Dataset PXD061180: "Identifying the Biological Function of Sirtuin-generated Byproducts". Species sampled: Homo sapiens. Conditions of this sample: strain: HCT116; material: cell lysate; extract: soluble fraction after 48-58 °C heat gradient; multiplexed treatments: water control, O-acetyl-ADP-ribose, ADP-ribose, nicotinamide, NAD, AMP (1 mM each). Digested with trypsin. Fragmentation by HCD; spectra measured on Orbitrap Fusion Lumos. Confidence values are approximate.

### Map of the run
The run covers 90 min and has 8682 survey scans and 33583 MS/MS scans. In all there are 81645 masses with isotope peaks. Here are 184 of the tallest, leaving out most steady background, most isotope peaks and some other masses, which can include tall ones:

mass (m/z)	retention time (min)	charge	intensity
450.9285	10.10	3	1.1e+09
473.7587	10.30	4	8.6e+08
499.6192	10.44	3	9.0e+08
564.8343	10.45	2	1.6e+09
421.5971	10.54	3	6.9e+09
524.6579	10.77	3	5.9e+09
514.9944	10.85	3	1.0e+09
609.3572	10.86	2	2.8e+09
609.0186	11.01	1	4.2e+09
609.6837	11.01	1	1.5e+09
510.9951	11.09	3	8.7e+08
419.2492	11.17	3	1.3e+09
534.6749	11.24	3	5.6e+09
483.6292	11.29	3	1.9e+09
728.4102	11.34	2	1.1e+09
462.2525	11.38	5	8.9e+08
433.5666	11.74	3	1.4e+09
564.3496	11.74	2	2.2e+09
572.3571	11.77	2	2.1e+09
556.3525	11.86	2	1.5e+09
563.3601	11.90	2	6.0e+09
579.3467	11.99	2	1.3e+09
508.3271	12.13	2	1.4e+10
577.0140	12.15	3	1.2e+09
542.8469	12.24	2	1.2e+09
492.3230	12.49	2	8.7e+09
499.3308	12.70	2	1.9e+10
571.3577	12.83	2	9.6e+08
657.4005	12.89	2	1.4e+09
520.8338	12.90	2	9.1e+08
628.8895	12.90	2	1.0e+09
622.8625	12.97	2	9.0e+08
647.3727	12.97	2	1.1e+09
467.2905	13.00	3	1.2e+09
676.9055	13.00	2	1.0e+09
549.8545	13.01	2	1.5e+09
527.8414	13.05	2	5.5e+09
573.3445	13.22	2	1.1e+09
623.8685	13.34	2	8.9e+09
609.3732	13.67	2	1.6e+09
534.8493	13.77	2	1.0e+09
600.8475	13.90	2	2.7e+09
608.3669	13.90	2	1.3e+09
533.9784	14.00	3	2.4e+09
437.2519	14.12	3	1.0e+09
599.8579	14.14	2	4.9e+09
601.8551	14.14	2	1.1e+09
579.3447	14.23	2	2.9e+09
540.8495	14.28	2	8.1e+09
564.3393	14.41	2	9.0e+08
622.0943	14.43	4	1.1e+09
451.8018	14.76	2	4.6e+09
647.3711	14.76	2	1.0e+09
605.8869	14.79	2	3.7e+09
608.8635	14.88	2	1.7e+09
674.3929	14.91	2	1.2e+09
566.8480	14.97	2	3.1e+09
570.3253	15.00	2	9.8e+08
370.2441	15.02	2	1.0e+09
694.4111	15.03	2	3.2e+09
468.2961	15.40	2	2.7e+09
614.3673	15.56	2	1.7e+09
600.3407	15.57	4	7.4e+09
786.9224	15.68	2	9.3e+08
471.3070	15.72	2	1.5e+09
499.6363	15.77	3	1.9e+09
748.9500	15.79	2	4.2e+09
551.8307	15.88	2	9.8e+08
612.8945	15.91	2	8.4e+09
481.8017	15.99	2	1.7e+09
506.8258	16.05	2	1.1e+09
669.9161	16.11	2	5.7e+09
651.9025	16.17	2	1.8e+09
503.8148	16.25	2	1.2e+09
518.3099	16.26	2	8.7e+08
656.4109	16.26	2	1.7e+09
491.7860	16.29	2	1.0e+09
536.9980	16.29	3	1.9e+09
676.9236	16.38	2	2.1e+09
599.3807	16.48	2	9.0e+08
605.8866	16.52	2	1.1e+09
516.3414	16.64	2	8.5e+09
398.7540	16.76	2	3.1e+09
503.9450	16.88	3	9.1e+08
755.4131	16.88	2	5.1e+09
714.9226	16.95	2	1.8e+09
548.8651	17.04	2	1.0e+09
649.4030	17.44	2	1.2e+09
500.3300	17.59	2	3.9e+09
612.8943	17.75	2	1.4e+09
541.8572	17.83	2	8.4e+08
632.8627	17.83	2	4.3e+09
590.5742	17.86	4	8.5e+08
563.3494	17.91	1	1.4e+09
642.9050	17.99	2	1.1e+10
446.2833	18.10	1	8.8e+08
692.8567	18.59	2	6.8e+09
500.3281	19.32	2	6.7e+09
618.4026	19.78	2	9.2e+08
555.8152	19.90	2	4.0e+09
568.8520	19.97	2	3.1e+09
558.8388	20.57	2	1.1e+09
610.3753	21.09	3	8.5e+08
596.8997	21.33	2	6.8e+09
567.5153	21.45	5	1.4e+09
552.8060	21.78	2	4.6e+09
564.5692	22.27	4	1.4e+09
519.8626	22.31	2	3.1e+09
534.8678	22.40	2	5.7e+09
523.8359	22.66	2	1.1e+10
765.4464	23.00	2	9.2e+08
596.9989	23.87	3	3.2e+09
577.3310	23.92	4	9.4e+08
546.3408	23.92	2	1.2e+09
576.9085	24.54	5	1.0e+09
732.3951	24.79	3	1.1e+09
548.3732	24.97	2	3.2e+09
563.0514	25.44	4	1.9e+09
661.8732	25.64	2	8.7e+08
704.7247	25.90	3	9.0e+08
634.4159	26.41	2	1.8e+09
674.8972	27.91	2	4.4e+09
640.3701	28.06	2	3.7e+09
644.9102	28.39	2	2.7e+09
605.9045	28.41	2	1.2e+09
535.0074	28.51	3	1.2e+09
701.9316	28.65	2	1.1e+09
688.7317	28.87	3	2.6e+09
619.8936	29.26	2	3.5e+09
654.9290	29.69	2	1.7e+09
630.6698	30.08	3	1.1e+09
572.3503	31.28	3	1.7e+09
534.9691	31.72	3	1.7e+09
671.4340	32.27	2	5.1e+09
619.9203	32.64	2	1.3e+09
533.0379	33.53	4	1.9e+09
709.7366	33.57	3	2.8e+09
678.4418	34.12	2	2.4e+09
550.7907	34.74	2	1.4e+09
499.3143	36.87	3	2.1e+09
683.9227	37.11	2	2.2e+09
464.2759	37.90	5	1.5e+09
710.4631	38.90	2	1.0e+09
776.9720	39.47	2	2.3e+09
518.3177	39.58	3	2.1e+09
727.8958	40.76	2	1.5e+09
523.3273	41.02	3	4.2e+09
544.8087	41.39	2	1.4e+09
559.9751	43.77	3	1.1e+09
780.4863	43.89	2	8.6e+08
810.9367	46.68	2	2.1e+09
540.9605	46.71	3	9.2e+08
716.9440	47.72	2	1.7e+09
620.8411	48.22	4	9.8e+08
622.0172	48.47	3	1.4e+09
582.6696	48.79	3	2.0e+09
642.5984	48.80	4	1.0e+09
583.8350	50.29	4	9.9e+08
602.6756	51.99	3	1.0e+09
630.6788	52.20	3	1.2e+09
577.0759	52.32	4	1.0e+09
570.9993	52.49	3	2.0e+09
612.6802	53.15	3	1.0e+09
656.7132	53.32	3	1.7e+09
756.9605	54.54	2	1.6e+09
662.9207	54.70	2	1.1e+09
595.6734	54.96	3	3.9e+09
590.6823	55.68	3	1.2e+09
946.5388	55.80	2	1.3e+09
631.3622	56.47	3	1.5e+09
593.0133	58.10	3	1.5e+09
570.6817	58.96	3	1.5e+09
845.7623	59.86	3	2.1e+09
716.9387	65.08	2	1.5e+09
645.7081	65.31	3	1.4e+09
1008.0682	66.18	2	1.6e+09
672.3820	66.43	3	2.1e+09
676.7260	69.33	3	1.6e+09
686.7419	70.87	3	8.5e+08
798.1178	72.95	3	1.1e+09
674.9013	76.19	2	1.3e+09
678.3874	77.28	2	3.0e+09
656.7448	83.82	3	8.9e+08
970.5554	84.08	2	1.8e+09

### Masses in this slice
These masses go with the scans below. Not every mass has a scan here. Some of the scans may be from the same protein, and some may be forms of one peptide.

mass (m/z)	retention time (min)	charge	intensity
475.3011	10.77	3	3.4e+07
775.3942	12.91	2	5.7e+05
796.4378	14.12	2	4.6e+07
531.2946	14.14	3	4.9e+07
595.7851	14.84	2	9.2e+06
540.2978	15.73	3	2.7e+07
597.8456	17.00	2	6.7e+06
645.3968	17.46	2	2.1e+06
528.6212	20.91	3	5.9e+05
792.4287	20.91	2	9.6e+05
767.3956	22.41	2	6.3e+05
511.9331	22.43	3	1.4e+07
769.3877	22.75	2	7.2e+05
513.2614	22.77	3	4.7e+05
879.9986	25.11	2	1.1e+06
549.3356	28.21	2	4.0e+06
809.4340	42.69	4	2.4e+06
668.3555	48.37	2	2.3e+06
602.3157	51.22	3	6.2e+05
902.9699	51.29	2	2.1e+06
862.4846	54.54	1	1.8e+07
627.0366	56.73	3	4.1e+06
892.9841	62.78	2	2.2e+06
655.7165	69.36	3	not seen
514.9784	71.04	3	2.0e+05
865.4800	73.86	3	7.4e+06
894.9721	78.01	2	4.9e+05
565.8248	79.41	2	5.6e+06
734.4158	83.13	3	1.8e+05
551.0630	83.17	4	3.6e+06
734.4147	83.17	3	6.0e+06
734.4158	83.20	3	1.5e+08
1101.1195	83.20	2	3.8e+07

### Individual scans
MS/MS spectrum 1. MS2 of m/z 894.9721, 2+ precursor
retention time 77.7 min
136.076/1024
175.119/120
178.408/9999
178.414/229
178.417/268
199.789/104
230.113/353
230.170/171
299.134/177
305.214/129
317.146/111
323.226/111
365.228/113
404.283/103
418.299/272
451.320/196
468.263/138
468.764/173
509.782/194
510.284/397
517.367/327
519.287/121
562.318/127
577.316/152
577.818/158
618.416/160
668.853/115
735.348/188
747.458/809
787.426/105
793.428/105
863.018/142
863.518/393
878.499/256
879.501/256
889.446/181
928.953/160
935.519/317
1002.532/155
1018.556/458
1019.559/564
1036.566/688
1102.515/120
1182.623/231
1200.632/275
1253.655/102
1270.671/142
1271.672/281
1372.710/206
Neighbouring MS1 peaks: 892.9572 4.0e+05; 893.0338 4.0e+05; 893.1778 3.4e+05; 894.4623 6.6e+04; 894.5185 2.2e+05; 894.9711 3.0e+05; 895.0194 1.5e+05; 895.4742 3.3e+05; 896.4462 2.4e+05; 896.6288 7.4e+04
Annotated peaks: immonium Y at 136.076, internal TQS-18 at 299.134, tag ion at 305.214, internal TQS at 317.146, b1 at 418.299, b2 at 517.367, b3 at 618.416, b4 at 747.458, b5 at 878.499, b5 isotope at 879.501, b6 at 935.519, b7-18 at 1018.556, b7-18 isotope at 1019.559, b7 at 1036.566, b9 at 1270.671
Putative peptide: [+304.2071]-LVTEMGTYATQSAL
Match probability: 0.99
Protein: Coatomer subunit beta (COPB1, P53618)

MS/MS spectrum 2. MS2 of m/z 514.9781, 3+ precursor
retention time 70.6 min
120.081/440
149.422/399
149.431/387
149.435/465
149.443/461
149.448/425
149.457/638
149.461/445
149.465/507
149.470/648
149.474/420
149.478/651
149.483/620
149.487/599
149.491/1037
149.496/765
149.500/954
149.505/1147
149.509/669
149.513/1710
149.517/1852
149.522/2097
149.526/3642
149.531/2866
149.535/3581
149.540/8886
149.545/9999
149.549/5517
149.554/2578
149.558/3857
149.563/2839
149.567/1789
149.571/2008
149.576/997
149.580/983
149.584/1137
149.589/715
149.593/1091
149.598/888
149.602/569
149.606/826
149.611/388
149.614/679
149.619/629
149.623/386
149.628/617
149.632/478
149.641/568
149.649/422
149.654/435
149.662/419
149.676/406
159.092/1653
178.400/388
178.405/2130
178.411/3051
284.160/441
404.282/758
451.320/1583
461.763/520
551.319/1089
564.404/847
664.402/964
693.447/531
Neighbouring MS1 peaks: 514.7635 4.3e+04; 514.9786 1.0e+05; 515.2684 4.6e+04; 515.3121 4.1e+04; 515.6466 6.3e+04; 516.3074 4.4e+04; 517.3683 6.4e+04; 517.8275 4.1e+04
Annotated peaks: immonium W at 159.092, b1 at 404.282, y1 at 451.320, b2 at 551.319, y2 at 564.404, b3 at 664.402, y3 at 693.447
Putative peptide: [+304.2071]-VM[+15.9949]IWELK[+304.2071]
Match probability: 0.90
Protein: WD repeat-containing protein 11 (WDR11, Q9BZH6)

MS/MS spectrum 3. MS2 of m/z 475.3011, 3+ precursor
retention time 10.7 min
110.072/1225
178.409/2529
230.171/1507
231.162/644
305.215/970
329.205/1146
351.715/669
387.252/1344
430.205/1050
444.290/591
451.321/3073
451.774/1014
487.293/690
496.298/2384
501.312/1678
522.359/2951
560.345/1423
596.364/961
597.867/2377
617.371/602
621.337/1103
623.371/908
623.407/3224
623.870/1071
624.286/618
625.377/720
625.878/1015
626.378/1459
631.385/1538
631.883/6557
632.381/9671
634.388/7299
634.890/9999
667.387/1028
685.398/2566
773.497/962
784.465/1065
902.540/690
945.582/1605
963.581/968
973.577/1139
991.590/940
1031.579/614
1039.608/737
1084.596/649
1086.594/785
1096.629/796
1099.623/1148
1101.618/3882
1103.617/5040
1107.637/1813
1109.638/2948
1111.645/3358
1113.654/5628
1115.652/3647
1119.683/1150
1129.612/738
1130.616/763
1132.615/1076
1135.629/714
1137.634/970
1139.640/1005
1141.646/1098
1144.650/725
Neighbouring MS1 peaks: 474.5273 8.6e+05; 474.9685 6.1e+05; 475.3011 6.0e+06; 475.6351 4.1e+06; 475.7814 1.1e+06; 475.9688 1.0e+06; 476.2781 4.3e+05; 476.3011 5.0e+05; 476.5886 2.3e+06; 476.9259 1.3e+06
Annotated peaks: b1(2+) at 231.162, tag ion at 305.215, b4(2+) at 351.715, y1 at 451.321, b6(2+) at 451.774, b7(2+) at 487.293, b2-17 at 501.312, y2 at 522.359, y3 at 623.407, b4-17 at 685.398, b5-17 at 784.465, b6 at 902.540, a7 at 945.582, y7 at 963.581, b7 at 973.577
Putative peptide: [+304.2071]-RGPSVTAK[+304.2071]
Match probability: 0.99
Protein: Peptidyl-prolyl cis-trans isomerase C (PPIC, P45877)

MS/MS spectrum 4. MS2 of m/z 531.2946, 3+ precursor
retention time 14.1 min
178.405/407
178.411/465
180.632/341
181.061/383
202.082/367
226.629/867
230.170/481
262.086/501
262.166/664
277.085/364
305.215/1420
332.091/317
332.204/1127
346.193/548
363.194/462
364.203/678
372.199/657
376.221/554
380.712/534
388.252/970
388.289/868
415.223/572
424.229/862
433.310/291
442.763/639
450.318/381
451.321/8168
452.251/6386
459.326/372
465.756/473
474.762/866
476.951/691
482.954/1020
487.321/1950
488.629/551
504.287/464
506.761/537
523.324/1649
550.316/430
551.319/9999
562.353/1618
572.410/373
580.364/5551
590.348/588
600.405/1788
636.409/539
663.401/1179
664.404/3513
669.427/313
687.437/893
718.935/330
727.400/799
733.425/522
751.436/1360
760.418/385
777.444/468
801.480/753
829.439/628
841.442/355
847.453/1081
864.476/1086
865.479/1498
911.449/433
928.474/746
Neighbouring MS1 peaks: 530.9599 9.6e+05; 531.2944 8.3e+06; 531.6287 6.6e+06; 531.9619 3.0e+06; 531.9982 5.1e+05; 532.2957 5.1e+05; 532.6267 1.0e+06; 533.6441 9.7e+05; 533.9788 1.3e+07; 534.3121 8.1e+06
Annotated peaks: internal SN at 202.082, internal NM[+15.9949] at 262.086, internal M[+15.9949]E at 277.085, tag ion at 305.215, y3-64(2+) at 332.204, y3(2+) at 364.203, y1-18 at 433.310, y1 at 451.321, b1 at 452.251, b2-64 at 487.321, a2 at 523.324, b2 at 551.319, y2-18 at 562.353, y2 at 580.364, b3-64 at 600.405, a3 at 636.409, y3-64 at 663.401, b3 at 664.404, b4-64 at 687.437, y3 at 727.400, b4-18 at 733.425, b4 at 751.436, y4-64 at 777.444, b5-64 at 801.480, y4 at 841.442, y5-64 at 864.476, b5 at 865.479, y5-17 at 911.449, y5 at 928.474
Putative peptide: [+304.2071]-M[+15.9949]VLSNM[+15.9949]EK[+304.2071]
Match probability: 0.99
Protein: Inositol monophosphatase 1 (IMPA1, P29218)

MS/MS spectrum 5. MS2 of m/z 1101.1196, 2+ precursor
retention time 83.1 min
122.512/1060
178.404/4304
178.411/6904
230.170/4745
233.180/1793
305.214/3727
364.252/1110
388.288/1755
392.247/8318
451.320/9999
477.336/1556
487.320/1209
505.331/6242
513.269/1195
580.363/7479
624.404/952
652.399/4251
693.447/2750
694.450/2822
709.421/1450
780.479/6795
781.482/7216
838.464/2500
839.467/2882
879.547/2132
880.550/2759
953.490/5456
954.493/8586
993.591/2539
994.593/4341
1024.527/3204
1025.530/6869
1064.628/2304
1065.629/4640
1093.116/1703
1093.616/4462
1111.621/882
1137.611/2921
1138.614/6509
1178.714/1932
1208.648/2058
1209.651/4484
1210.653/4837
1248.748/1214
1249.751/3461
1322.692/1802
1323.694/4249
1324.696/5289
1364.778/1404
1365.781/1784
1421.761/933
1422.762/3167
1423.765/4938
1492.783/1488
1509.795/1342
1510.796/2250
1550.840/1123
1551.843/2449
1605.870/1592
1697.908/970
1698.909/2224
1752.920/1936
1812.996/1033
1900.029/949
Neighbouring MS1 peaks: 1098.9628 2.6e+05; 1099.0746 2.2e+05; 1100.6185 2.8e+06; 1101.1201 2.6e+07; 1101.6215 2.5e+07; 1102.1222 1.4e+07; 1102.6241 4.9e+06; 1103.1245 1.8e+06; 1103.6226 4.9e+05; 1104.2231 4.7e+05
Annotated peaks: tag ion at 305.214, a1 at 364.252, b1 at 392.247, y1 at 451.320, a2 at 477.336, b2-18 at 487.320, b2 at 505.331, y2 at 580.363, a3 at 624.404, b3 at 652.399, y3 at 693.447, b4 at 709.421, y4 at 780.479, b5 at 838.464, y5 at 879.547, b6 at 953.490, y6 at 993.591, b7 at 1024.527, y7 at 1064.628, b8 at 1137.611, b9 at 1208.648, y9 at 1248.748, b10 at 1322.692, b11 at 1421.761
Putative peptide: [+304.2071]-SIFGEDALANVSIEK[+304.2071]
Match probability: 0.99
Protein: Coatomer subunit beta (COPB1, P53618)

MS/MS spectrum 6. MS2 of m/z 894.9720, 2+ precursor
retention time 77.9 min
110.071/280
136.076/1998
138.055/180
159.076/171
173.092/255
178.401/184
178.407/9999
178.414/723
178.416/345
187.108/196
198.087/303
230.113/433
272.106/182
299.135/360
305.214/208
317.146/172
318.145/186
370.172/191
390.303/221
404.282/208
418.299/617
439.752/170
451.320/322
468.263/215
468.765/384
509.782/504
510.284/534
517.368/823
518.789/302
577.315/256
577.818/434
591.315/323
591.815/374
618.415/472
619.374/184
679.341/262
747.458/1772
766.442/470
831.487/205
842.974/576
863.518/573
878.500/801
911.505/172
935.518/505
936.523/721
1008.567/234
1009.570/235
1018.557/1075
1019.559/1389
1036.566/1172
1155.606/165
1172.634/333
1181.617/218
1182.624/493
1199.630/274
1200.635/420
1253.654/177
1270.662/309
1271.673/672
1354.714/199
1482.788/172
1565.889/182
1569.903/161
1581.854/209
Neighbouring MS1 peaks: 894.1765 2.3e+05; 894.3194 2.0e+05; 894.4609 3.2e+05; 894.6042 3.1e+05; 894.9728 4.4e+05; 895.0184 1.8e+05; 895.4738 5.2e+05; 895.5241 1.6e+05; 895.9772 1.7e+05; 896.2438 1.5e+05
The same precursor as scan 1 and at about the same time. Shared peaks include that scan's b1, b2, b3, b4, b5, b6, b7 and b9.
Annotated peaks: immonium Y at 136.076, internal TQS-18 at 299.135, tag ion at 305.214, internal TQS at 317.146, a1 at 390.303, b1 at 418.299, b2 at 517.368, b3 at 618.415, b4 at 747.458, b5 at 878.500, b6 at 935.518, a7 at 1008.567, a7 isotope at 1009.570, b7-18 at 1018.557, b7 at 1036.566, b8-18 at 1181.617, b8 at 1199.630, b9 at 1270.662
Putative peptide: [+304.2071]-LVTEMGTYATQSAL
Match probability: 0.99
Protein: Coatomer subunit beta (COPB1, P53618)

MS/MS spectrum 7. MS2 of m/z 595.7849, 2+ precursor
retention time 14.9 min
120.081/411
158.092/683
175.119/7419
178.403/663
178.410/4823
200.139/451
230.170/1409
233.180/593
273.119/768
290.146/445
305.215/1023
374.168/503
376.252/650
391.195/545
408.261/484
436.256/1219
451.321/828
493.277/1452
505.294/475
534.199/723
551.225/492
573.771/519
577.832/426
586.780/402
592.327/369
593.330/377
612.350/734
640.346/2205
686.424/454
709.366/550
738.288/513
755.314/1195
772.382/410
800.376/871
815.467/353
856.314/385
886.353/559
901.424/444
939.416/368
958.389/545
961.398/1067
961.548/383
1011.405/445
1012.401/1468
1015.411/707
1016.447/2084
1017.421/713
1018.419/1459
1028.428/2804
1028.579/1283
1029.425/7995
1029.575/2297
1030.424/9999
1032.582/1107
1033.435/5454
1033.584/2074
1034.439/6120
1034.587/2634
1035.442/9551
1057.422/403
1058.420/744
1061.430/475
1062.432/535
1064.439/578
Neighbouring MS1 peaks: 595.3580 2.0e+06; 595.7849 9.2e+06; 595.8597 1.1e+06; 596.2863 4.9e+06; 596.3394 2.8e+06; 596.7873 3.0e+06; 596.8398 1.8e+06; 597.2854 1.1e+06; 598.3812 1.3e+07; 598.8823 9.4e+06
Annotated peaks: immonium F at 120.081, y1-17 at 158.092, y1 at 175.119, y2-17 at 273.119, y2 at 290.146, tag ion at 305.215, y3-17 at 374.168, y3 at 391.195, a1 at 408.261, b1 at 436.256, b2 at 493.277, y4-17 at 534.199, y4 at 551.225, precursor-18(2+) at 586.780, a3 at 612.350, b3 at 640.346, y6-17 at 738.288, y6 at 755.314, a4 at 772.382, b4 at 800.376, b5 at 901.424, b6 at 1016.447
Putative peptide: [+304.2071]-MGFC[+57.0215]TDR
Match probability: 0.99
Protein: Hydroxymethylglutaryl-CoA synthase, cytoplasmic (HMGCS1, Q01581)

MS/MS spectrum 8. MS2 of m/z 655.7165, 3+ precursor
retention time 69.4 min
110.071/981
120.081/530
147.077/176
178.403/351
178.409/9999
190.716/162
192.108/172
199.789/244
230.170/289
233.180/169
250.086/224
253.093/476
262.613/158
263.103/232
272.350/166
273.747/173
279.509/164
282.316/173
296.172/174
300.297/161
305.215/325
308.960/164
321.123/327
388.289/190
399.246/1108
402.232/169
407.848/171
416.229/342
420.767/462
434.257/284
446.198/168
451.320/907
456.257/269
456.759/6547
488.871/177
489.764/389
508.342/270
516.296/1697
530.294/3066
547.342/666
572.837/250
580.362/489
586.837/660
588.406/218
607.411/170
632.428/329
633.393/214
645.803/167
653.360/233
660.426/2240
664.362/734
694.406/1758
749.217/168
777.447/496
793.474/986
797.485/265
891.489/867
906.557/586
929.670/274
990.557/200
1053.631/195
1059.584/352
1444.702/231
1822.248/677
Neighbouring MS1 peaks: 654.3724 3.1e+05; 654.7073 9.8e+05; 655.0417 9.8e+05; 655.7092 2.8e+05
Annotated peaks: immonium H at 110.071, immonium F at 120.081, internal HD at 253.093, internal DF at 263.103, tag ion at 305.215, b4(2+) at 399.246, b1 at 434.257, y1 at 451.320, b5(2+) at 456.759, b6(2+) at 530.294, b2 at 547.342, y2 at 580.362, b7(2+) at 586.837, a3 at 632.428, y8(2+) at 653.360, b3 at 660.426, y3 at 694.406, y4 at 793.474, b4 at 797.485, y5 at 906.557, y6 at 1053.631, b6 at 1059.584
Putative peptide: [+304.2071]-ELIHDFLVNEK[+304.2071]
Match probability: 0.99
Protein: Coatomer subunit beta (COPB1, P53618)

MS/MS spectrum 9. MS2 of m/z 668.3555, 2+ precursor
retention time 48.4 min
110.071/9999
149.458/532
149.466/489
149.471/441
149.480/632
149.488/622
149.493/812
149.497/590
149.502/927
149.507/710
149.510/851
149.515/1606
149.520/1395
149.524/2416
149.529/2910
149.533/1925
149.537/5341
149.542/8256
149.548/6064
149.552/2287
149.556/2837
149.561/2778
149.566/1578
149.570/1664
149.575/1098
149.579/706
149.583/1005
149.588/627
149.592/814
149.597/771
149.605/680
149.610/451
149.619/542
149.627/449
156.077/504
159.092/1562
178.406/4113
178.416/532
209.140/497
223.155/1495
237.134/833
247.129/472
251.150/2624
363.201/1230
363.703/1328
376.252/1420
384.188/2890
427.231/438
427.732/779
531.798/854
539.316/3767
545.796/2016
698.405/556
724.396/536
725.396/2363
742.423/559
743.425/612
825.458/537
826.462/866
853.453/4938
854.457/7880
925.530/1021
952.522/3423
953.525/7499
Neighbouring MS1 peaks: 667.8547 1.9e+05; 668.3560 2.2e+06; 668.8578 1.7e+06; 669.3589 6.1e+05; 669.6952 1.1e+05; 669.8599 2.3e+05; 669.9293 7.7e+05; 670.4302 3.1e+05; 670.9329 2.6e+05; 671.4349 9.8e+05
Annotated peaks: immonium H at 110.071, immonium W at 159.092, y2 at 247.129, b1 at 376.252, y3 at 384.188, b2 at 539.316, b3 at 725.396, a4 at 825.458, b4 at 853.453, b5 at 952.522
Putative peptide: [+304.2071]-AYWQVHLD
Match probability: 0.99
Protein: Cathepsin D (CTSD, P07339)

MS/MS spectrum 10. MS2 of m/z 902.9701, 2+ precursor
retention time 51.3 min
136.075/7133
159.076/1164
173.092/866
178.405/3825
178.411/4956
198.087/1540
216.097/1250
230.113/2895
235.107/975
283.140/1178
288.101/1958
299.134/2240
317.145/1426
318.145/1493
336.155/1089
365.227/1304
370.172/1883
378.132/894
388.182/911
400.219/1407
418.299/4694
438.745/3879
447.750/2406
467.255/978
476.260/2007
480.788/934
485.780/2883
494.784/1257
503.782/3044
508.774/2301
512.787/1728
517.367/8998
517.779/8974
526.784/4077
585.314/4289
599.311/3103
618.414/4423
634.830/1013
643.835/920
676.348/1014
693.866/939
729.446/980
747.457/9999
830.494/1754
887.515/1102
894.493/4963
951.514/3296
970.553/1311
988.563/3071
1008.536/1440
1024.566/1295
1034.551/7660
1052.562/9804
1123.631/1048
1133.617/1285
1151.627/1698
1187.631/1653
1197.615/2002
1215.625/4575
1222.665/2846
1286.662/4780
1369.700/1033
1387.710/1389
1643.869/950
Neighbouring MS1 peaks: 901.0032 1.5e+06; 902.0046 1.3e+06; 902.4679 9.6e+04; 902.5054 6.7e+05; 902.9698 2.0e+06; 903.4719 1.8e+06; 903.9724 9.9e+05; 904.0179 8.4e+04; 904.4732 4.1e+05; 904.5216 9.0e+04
Relative to scan 1, this peptide measures about 16.00 Da heavier. Shared peaks include that scan's b1, b2, b3 and b4. Shifted by that mass: scan 1's b5 to 894.493, b6 to 951.514, b7 to 1052.562, b9 to 1286.662.
Annotated peaks: immonium Y at 136.075, internal GT at 159.076, internal AT at 173.092, internal QS-18 at 198.087, internal QS at 216.097, internal TQ at 230.113, internal YA at 235.107, internal TQS-18 at 299.134, internal TQS at 317.145, internal TYA-18 at 318.145, internal TYA at 336.155, internal TEM[+15.9949] at 378.132, internal ATQS at 388.182, y4-18 at 400.219, b1 at 418.299, b2 at 517.367, b3 at 618.414, b4-18 at 729.446, b4 at 747.457, b5-64 at 830.494, b6-64 at 887.515, b5 at 894.493, b6 at 951.514, b7-64 at 988.563, a7 at 1024.566, b7-18 at 1034.551, b7 at 1052.562, b8-64 at 1151.627, a8 at 1187.631, b8-18 at 1197.615, b8 at 1215.625, b9-64 at 1222.665, b9 at 1286.662, b10-18 at 1369.700, b10 at 1387.710
Putative peptide: [+304.2071]-LVTEM[+15.9949]GTYATQSAL
Match probability: 0.99
Protein: Coatomer subunit beta (COPB1, P53618)

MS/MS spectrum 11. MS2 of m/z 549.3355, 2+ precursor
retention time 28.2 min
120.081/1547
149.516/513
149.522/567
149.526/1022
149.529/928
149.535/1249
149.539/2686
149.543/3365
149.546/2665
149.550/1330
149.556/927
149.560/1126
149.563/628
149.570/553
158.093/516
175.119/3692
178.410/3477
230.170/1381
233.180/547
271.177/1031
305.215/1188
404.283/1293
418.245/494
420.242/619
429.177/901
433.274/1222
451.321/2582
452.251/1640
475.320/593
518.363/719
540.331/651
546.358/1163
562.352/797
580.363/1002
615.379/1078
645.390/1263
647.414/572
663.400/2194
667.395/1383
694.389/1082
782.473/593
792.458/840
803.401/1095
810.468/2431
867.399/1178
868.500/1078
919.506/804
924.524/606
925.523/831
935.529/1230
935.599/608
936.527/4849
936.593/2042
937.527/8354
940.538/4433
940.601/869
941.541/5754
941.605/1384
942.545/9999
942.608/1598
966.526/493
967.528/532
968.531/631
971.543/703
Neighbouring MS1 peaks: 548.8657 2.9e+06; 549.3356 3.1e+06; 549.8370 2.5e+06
Annotated peaks: immonium F at 120.081, y1-17 at 158.093, y1 at 175.119, y2-17 at 271.177, tag ion at 305.215, b1 at 404.283, y3-17 at 418.245, b2 at 475.320, precursor-18(2+) at 540.331, b3 at 562.352, b4-18 at 645.390, b4 at 663.400, y6 at 694.389, a5 at 782.473, b5-18 at 792.458, b5 at 810.468
Putative peptide: [+304.2071]-VASTFIR
Match probability: 0.99
Protein: Protein adenylyltransferase SelO, mitochondrial (SELENOO, Q9BVL4)

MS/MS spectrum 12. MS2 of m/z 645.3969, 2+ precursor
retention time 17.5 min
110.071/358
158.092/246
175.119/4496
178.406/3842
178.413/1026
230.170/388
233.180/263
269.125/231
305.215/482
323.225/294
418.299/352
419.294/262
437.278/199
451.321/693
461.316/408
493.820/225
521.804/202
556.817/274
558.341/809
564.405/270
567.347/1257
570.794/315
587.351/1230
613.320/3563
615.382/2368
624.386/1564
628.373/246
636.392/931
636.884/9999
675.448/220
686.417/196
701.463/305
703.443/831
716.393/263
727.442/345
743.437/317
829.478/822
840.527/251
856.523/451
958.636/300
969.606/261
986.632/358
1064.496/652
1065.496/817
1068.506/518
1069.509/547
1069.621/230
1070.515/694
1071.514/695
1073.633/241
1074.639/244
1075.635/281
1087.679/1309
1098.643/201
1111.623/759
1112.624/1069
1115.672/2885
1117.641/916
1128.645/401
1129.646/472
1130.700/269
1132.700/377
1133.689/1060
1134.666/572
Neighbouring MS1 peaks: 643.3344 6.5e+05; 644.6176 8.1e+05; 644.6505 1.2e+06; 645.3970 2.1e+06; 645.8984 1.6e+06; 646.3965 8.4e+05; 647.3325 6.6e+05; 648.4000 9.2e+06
Annotated peaks: y1-17 at 158.092, y1 at 175.119, tag ion at 305.215, b5(2+) at 437.278, b1 at 461.316, b6(2+) at 493.820, b7(2+) at 558.341, y5 at 587.351, precursor-18(2+) at 636.392, precursor-17(2+) at 636.884, a3 at 675.448, b3-17 at 686.417, b3 at 703.443, y6 at 716.393, b4-17 at 743.437, y7 at 829.478, b5-17 at 856.523, a6 at 958.636, b6-17 at 969.606, b6 at 986.632, a7 at 1087.679, b7-17 at 1098.643, b7 at 1115.672
Putative peptide: [+304.2071]-RIEGLIER
Match probability: 0.98
Protein: Cullin-3 (CUL3, Q13618)

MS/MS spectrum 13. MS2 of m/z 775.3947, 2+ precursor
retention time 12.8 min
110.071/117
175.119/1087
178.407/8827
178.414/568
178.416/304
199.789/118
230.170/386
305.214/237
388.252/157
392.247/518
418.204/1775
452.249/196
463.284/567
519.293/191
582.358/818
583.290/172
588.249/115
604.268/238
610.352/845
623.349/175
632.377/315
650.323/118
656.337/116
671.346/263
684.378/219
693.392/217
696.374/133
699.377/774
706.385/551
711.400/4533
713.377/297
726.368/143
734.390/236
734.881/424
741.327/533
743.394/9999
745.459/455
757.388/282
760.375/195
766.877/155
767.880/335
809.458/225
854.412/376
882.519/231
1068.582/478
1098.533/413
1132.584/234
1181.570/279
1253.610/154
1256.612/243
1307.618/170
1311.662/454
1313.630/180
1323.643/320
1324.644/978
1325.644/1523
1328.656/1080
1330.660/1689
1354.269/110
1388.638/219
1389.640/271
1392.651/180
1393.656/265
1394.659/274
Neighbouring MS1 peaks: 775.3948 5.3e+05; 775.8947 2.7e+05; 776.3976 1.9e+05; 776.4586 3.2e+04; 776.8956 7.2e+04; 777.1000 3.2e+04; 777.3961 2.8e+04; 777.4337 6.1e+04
Annotated peaks: immonium H at 110.071, y1 at 175.119, tag ion at 305.214, y3 at 418.204, b1 at 452.249, b2-64 at 519.293, b2 at 583.290, y5 at 604.268, b3-64 at 632.377, b3 at 696.374, y6 at 741.327, precursor-64(2+) at 743.394, b4-64 at 745.459, precursor-17(2+) at 766.877, b4 at 809.458, y7 at 854.412, b5-64 at 882.519, b7-64 at 1068.582, y9 at 1098.533, b7 at 1132.584, b9-64 at 1311.662
Putative peptide: [+304.2071]-M[+15.9949]MLIHADQDR
Match probability: 0.80
Alternative assignments: anything else, 0.20
Protein: Coatomer subunit beta (COPB1, P53618), if the peptide is right

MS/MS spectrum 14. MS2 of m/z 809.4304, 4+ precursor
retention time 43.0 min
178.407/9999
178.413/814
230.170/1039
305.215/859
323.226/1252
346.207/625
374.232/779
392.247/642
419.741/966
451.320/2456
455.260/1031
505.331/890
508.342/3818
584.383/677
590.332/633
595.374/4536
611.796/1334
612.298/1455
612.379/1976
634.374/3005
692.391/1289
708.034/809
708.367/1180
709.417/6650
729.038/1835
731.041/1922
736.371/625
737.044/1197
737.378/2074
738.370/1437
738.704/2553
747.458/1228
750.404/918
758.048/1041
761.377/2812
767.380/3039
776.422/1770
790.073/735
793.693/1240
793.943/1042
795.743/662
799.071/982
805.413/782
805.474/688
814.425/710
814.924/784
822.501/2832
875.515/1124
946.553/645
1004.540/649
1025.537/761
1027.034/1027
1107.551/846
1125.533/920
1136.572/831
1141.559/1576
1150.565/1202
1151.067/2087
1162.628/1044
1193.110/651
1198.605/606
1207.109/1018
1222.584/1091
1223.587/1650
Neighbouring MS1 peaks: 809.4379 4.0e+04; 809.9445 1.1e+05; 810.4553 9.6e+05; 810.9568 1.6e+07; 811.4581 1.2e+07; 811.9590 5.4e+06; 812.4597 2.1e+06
Annotated peaks: tag ion at 305.215, y4-18(2+) at 346.207, b1 at 392.247, y1 at 451.320, b2 at 505.331, y2 at 508.342, y3 at 595.374, b3 at 634.374, y4-17 at 692.391, y4 at 709.417, b11(2+) at 736.371, b17(3+) at 738.370, b17(3+) isotope at 738.704, b4 at 747.458, b18(3+) at 767.380, b12-18(2+) at 805.413, y5-17 at 805.474, b12(2+) at 814.425, b12(2+) isotope at 814.924, y5 at 822.501, b5 at 875.515, b6 at 946.553, b16(2+) at 1027.034, y18-17(2+) at 1136.572, b18-18(2+) at 1141.559, b18(2+) at 1150.565, b18(2+) isotope at 1151.067, b8 at 1162.628, b19-17(2+) at 1198.605, b19(2+) at 1207.109
Putative peptide: [+304.2071]-SIELQATDGHDRPLTNC[+57.0215]SIINSGK[+304.2071]
Match probability: 0.99
Protein: Peptidyl-prolyl cis-trans isomerase C (PPIC, P45877)

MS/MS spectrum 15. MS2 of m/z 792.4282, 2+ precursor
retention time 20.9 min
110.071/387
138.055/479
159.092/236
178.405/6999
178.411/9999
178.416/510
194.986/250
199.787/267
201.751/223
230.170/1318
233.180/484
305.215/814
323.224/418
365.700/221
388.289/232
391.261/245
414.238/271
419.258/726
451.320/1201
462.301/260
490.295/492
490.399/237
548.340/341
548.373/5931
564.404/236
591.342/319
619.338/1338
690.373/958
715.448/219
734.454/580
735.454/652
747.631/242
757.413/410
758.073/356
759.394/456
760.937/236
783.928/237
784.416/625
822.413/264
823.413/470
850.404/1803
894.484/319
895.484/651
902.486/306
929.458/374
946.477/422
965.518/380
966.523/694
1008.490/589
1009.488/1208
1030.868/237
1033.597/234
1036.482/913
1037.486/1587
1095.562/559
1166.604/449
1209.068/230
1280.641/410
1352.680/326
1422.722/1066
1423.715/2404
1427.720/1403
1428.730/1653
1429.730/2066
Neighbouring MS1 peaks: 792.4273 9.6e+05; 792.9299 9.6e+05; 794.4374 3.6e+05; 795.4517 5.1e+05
Annotated peaks: immonium W at 159.092, tag ion at 305.215, a1 at 391.261, b1 at 419.258, y1 at 451.320, a2 at 462.301, b2 at 490.295, y2 at 548.373, a3 at 591.342, b3 at 619.338, b4 at 690.373, y3 at 734.454, a5 at 822.413, b5 at 850.404, y4 at 894.484, y5 at 965.518, a6 at 1008.490, b6 at 1036.482
Putative peptide: [+304.2071]-NAEAC[+57.0215]WPK[+304.2071]
Match probability: 0.99
Protein: Hydroxymethylglutaryl-CoA synthase, cytoplasmic (HMGCS1, Q01581)

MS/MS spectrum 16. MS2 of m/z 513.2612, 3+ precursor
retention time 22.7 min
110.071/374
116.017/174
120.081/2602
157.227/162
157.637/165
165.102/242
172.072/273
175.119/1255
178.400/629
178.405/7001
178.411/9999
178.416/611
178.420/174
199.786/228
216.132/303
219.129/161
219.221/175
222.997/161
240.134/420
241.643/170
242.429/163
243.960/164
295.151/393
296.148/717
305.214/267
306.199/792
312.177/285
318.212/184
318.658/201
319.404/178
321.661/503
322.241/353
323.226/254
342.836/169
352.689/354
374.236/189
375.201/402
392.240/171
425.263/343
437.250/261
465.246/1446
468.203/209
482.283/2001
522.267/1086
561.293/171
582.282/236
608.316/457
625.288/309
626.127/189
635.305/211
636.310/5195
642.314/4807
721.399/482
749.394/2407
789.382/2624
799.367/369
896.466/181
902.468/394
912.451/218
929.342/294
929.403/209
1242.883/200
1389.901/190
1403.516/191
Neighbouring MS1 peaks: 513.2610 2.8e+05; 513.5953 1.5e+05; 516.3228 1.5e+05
Annotated peaks: immonium H at 110.071, immonium F at 120.081, internal GN at 172.072, y1 at 175.119, y4(2+) at 241.643, y2-17 at 295.151, tag ion at 305.214, y2 at 312.177, y5(2+) at 321.661, internal NLF at 375.201, y3 at 425.263, a1 at 437.250, b1 at 465.246, internal C[+57.0215]GLH at 468.203, y4 at 482.283, b2 at 522.267, a3 at 608.316, y5-17 at 625.288, b3 at 636.310, y5 at 642.314, a4 at 721.399, b4 at 749.394, y6 at 789.382, b5 at 896.466, y7 at 902.468
Putative peptide: [+304.2071]-C[+57.0215]GNLFC[+57.0215]GLHR
Match probability: 0.99
Protein: AN1-type zinc finger protein 5 (ZFAND5, O76080)

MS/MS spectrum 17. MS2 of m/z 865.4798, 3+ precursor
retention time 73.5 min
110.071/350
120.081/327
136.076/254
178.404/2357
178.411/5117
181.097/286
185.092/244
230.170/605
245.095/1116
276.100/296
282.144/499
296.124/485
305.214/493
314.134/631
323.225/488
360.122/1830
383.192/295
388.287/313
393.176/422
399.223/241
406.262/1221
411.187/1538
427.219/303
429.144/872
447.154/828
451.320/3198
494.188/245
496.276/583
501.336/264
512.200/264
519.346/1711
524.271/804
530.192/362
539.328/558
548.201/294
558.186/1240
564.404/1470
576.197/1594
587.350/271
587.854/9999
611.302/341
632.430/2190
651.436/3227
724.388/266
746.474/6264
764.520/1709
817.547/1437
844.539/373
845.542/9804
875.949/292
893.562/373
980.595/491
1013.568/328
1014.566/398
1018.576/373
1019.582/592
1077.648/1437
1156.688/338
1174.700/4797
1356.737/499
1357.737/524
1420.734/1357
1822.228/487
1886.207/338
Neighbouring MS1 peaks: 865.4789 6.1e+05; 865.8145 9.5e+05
Annotated peaks: internal PS at 185.092, internal PM[+15.9949] at 245.095, internal PPS at 282.144, internal SEP-18 at 296.124, tag ion at 305.214, internal SEP at 314.134, internal PM[+15.9949]D at 360.122, b1 at 406.262, internal SEPP at 411.187, internal PSEI at 427.219, internal PM[+15.9949]DS at 447.154, y1 at 451.320, b2-18 at 501.336, b2 at 519.346, internal PPSEI at 524.271, y7(2+) at 539.328, y2 at 564.404, internal PM[+15.9949]DSE at 576.197, y8(2+) at 587.854, internal PPSEIS at 611.302, b3 at 632.430, y3 at 651.436, b4 at 746.474, y4 at 764.520, a5 at 817.547, b5 at 845.542, y5 at 893.562, y6 at 980.595, y7 at 1077.648, y8-18 at 1156.688, y8 at 1174.700, b10-64 at 1356.737, b10-64 isotope at 1357.737, b10 at 1420.734
Putative peptide: [+304.2071]-TLINVPM[+15.9949]DSEPPSEISLK[+304.2071]
Match probability: 0.98
Protein: Coatomer subunit beta (COPB1, P53618)

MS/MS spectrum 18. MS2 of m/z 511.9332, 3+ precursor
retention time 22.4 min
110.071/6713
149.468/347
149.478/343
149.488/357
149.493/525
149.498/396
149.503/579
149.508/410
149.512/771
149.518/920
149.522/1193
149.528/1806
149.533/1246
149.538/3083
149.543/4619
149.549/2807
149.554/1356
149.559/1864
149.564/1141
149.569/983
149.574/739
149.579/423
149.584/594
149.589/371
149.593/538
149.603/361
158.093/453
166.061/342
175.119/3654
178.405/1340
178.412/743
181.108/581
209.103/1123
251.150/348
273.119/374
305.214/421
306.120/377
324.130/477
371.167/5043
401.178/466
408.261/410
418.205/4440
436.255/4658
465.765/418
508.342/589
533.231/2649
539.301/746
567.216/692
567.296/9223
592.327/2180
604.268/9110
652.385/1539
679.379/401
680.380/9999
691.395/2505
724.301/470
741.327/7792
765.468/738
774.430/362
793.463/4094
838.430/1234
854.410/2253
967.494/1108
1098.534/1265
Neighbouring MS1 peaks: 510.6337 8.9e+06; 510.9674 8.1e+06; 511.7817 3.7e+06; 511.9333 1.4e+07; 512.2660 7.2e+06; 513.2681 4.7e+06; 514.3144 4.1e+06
Annotated peaks: immonium H at 110.071, y1-17 at 158.093, y1 at 175.119, internal HA-28 at 181.108, internal HA at 209.103, internal IH at 251.150, y2-17 at 273.119, tag ion at 305.214, internal HAD at 324.130, y6(2+) at 371.167, y3-17 at 401.178, a1 at 408.261, y3 at 418.205, b1 at 436.255, b5(2+) at 465.765, y4 at 533.231, a2 at 539.301, b2 at 567.296, y5 at 604.268, a3 at 652.385, b3 at 680.380, y6-17 at 724.301, y6 at 741.327, a4 at 765.468, b4 at 793.463, y7 at 854.410, y8 at 967.494, y9 at 1098.534
Putative peptide: [+304.2071]-MMLIHADQDR
Match probability: 0.99
Protein: Coatomer subunit beta (COPB1, P53618)

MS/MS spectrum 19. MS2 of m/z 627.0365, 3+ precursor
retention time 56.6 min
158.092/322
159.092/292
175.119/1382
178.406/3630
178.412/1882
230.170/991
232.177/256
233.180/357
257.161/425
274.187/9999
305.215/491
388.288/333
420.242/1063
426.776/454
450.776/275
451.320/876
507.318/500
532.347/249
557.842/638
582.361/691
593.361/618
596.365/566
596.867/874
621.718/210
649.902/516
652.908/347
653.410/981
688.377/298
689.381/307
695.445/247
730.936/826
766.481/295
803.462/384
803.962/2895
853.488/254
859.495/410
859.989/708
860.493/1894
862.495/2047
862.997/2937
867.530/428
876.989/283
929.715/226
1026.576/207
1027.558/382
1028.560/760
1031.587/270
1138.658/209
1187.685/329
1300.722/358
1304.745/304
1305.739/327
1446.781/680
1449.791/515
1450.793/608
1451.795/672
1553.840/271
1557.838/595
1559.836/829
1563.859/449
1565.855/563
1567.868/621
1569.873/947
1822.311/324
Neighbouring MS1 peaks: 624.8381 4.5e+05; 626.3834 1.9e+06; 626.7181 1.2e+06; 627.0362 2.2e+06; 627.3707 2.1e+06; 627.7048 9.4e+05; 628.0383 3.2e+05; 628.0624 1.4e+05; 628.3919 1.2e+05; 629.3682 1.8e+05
Annotated peaks: y1-17 at 158.092, immonium W at 159.092, y1 at 175.119, y2-17 at 257.161, y2 at 274.187, tag ion at 305.215, b1 at 420.242, b2(2+) at 426.776, b5(2+) at 596.365, b6(2+) at 652.908, y5 at 688.377, b8(2+) at 803.462, y8 at 1027.558
Putative peptide: [+304.2071]-DK[+304.2071]PLELWDVR
Match probability: 0.99
Protein: WD repeat-containing protein 11 (WDR11, Q9BZH6)

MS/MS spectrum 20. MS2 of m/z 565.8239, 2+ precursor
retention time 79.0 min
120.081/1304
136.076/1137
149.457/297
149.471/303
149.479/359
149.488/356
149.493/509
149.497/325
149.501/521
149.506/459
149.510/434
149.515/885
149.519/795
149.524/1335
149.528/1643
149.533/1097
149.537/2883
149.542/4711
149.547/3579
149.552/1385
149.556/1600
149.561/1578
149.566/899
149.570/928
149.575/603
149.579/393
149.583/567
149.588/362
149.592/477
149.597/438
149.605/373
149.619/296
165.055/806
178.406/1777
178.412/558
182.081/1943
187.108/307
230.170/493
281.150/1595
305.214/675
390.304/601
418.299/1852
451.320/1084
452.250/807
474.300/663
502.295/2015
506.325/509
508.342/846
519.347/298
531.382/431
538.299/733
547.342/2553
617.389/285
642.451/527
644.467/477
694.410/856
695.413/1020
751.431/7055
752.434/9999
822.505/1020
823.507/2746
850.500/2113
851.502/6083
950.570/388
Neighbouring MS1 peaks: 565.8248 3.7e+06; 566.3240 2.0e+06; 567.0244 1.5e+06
Annotated peaks: immonium F at 120.081, immonium Y at 136.076, y1 at 182.081, y2 at 281.150, tag ion at 305.214, a1 at 390.304, b1 at 418.299, a2 at 519.347, b2 at 547.342, b3 at 694.410, b4 at 751.431, a5 at 822.505, b5 at 850.500
Putative peptide: [+304.2071]-IEFGVVY
Match probability: 0.99
Protein: Inositol monophosphatase 1 (IMPA1, P29218)

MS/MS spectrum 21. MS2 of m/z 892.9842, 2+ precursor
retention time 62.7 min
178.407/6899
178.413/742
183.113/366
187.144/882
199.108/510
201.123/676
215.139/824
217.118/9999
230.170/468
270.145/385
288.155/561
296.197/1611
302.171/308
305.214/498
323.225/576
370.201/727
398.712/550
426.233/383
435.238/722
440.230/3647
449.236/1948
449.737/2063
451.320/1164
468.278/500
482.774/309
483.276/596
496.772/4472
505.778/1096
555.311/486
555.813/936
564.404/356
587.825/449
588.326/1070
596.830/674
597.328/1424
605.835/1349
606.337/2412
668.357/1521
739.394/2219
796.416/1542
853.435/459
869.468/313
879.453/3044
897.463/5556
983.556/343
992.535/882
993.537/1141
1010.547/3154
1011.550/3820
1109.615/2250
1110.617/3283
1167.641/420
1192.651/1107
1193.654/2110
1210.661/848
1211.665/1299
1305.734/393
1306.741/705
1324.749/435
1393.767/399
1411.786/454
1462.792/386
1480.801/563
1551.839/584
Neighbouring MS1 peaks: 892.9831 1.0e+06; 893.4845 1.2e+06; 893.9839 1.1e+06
Annotated peaks: y2-18 at 199.108, y2 at 217.118, y3-18 at 270.145, y3 at 288.155, internal TLS at 302.171, tag ion at 305.214, b1 at 468.278, b3 at 668.357, b4 at 739.394, b5 at 796.416, a6 at 869.468, b6-18 at 879.453, b6 at 897.463, b7-18 at 992.535, b7 at 1010.547, b7 isotope at 1011.550, b8 at 1109.615, b9-18 at 1192.651, b9 at 1210.661, b10-18 at 1305.734
Putative peptide: [+304.2071]-YEAAGTLVTLSSAPT
Match probability: 0.99
Protein: Coatomer subunit beta (COPB1, P53618)

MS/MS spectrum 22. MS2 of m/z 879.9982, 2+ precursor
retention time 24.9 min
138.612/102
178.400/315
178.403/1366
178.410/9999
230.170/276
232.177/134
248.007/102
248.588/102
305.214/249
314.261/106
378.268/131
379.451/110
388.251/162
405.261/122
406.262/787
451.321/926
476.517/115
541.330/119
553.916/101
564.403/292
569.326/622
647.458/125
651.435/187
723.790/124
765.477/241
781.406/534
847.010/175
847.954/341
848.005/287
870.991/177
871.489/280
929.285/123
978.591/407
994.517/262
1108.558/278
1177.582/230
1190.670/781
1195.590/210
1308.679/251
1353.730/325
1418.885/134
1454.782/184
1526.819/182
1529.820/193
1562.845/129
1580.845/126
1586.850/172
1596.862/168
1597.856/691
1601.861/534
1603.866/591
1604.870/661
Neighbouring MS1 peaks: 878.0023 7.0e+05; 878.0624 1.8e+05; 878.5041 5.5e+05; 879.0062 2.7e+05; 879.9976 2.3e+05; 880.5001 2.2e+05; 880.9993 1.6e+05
Annotated peaks: tag ion at 305.214, a1 at 378.268, b1 at 406.262, y1 at 451.321, a2 at 541.330, y2 at 564.403, b2 at 569.326, y3 at 651.435, y4 at 765.477, b4 at 781.406, precursor-18(2+) at 870.991, precursor-17(2+) at 871.489, y6 at 978.591, b6 at 994.517, b7 at 1108.558, b8-18 at 1177.582, y8 at 1190.670, b8 at 1195.590, b9 at 1308.679, y9 at 1353.730
Putative peptide: [+304.2071]-TYPDVNNSIK[+304.2071]
Match probability: 0.99
Protein: Vacuolar protein sorting-associated protein 26A (VPS26A, O75436)

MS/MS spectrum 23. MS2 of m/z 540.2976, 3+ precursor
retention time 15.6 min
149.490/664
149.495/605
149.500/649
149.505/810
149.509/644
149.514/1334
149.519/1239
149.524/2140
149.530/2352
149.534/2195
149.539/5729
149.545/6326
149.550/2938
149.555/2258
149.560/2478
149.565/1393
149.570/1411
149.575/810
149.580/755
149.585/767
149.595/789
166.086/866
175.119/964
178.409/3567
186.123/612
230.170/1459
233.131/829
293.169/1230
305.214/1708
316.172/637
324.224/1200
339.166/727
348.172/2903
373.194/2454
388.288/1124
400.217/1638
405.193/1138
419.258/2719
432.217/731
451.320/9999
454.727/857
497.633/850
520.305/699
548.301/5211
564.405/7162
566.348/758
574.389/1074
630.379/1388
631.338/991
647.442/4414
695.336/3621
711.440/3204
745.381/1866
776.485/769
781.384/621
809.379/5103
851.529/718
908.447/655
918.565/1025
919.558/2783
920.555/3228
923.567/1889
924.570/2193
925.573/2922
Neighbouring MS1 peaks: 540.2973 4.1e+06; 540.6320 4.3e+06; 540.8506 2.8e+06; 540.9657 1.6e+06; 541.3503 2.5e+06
Annotated peaks: tag ion at 305.214, b1 at 419.258, y1 at 451.320, a2 at 520.305, b2 at 548.301, y2 at 564.405, b3-64 at 631.338, y3-64 at 647.442, b3 at 695.336, y3 at 711.440, b4-64 at 745.381, a4 at 781.384, b4 at 809.379, b5 at 908.447
Putative peptide: [+304.2071]-NEM[+15.9949]NVM[+15.9949]LK[+304.2071]
Match probability: 0.99
Protein: Inositol monophosphatase 1 (IMPA1, P29218)

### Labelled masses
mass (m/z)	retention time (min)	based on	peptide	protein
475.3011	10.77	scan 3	[+304.2071]-RGPSVTAK[+304.2071]	PPIC
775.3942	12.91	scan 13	[+304.2071]-M[+15.9949]MLIHADQDR (uncertain)	COPB1, if the peptide is right
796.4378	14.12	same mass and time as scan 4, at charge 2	[+304.2071]-M[+15.9949]VLSNM[+15.9949]EK[+304.2071]	IMPA1
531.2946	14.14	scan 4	[+304.2071]-M[+15.9949]VLSNM[+15.9949]EK[+304.2071]	IMPA1
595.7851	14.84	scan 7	[+304.2071]-MGFC[+57.0215]TDR	HMGCS1
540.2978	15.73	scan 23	[+304.2071]-NEM[+15.9949]NVM[+15.9949]LK[+304.2071]	IMPA1
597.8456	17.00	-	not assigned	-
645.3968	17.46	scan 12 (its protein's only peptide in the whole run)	[+304.2071]-RIEGLIER	CUL3 (rests on one peptide)
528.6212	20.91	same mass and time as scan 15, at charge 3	[+304.2071]-NAEAC[+57.0215]WPK[+304.2071]	HMGCS1
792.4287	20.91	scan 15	[+304.2071]-NAEAC[+57.0215]WPK[+304.2071]	HMGCS1
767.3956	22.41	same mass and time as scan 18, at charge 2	[+304.2071]-MMLIHADQDR	COPB1
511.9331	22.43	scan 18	[+304.2071]-MMLIHADQDR	COPB1
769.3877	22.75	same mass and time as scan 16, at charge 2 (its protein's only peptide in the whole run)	[+304.2071]-C[+57.0215]GNLFC[+57.0215]GLHR	ZFAND5 (rests on one peptide)
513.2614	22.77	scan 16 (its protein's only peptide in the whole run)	[+304.2071]-C[+57.0215]GNLFC[+57.0215]GLHR	ZFAND5 (rests on one peptide)
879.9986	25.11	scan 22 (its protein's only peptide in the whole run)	[+304.2071]-TYPDVNNSIK[+304.2071]	VPS26A (rests on one peptide)
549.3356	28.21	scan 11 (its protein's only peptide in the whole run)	[+304.2071]-VASTFIR	SELENOO (rests on one peptide)
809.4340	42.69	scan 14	[+304.2071]-SIELQATDGHDRPLTNC[+57.0215]SIINSGK[+304.2071]	PPIC
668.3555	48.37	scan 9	[+304.2071]-AYWQVHLD	CTSD
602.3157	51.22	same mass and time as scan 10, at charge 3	[+304.2071]-LVTEM[+15.9949]GTYATQSAL	COPB1
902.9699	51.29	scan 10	[+304.2071]-LVTEM[+15.9949]GTYATQSAL	COPB1
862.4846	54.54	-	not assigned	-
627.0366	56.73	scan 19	[+304.2071]-DK[+304.2071]PLELWDVR	WDR11
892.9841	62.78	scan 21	[+304.2071]-YEAAGTLVTLSSAPT	COPB1
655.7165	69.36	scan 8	[+304.2071]-ELIHDFLVNEK[+304.2071]	COPB1
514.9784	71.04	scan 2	[+304.2071]-VM[+15.9949]IWELK[+304.2071]	WDR11
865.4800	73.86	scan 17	[+304.2071]-TLINVPM[+15.9949]DSEPPSEISLK[+304.2071]	COPB1
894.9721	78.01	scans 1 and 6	[+304.2071]-LVTEMGTYATQSAL	COPB1
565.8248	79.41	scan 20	[+304.2071]-IEFGVVY	IMPA1
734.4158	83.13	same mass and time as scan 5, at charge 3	[+304.2071]-SIFGEDALANVSIEK[+304.2071]	COPB1
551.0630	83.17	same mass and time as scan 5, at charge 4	[+304.2071]-SIFGEDALANVSIEK[+304.2071]	COPB1
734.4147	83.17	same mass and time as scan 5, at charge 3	[+304.2071]-SIFGEDALANVSIEK[+304.2071]	COPB1
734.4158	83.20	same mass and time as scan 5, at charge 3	[+304.2071]-SIFGEDALANVSIEK[+304.2071]	COPB1
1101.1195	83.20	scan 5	[+304.2071]-SIFGEDALANVSIEK[+304.2071]	COPB1

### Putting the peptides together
- Scans 1, 5, 6, 8, 10, 17, 18 and 21: 6 peptides of Coatomer subunit beta (COPB1, P53618). These scans cover residues 10-27, 175-185, 195-204, 262-276, 514-527 and 899-913 of its 953 residues. Scan 13 may belong here too.
- Scans 2 and 19: 2 peptides of WD repeat-containing protein 11 (WDR11, Q9BZH6). These scans cover residues 380-386 and 589-598 of its 1224 residues.
- Scans 3 and 14: 2 peptides of Peptidyl-prolyl cis-trans isomerase C (PPIC, P45877). These scans cover residues 32-39 and 175-198 of its 212 residues.
- Scans 4, 20 and 23: 3 peptides of Inositol monophosphatase 1 (IMPA1, P29218). These scans cover residues 29-36, 117-123 and 174-181 of its 277 residues.
- Scans 7 and 15: 2 peptides of Hydroxymethylglutaryl-CoA synthase, cytoplasmic (HMGCS1, Q01581). These scans cover residues 8-15 and 56-62 of its 520 residues.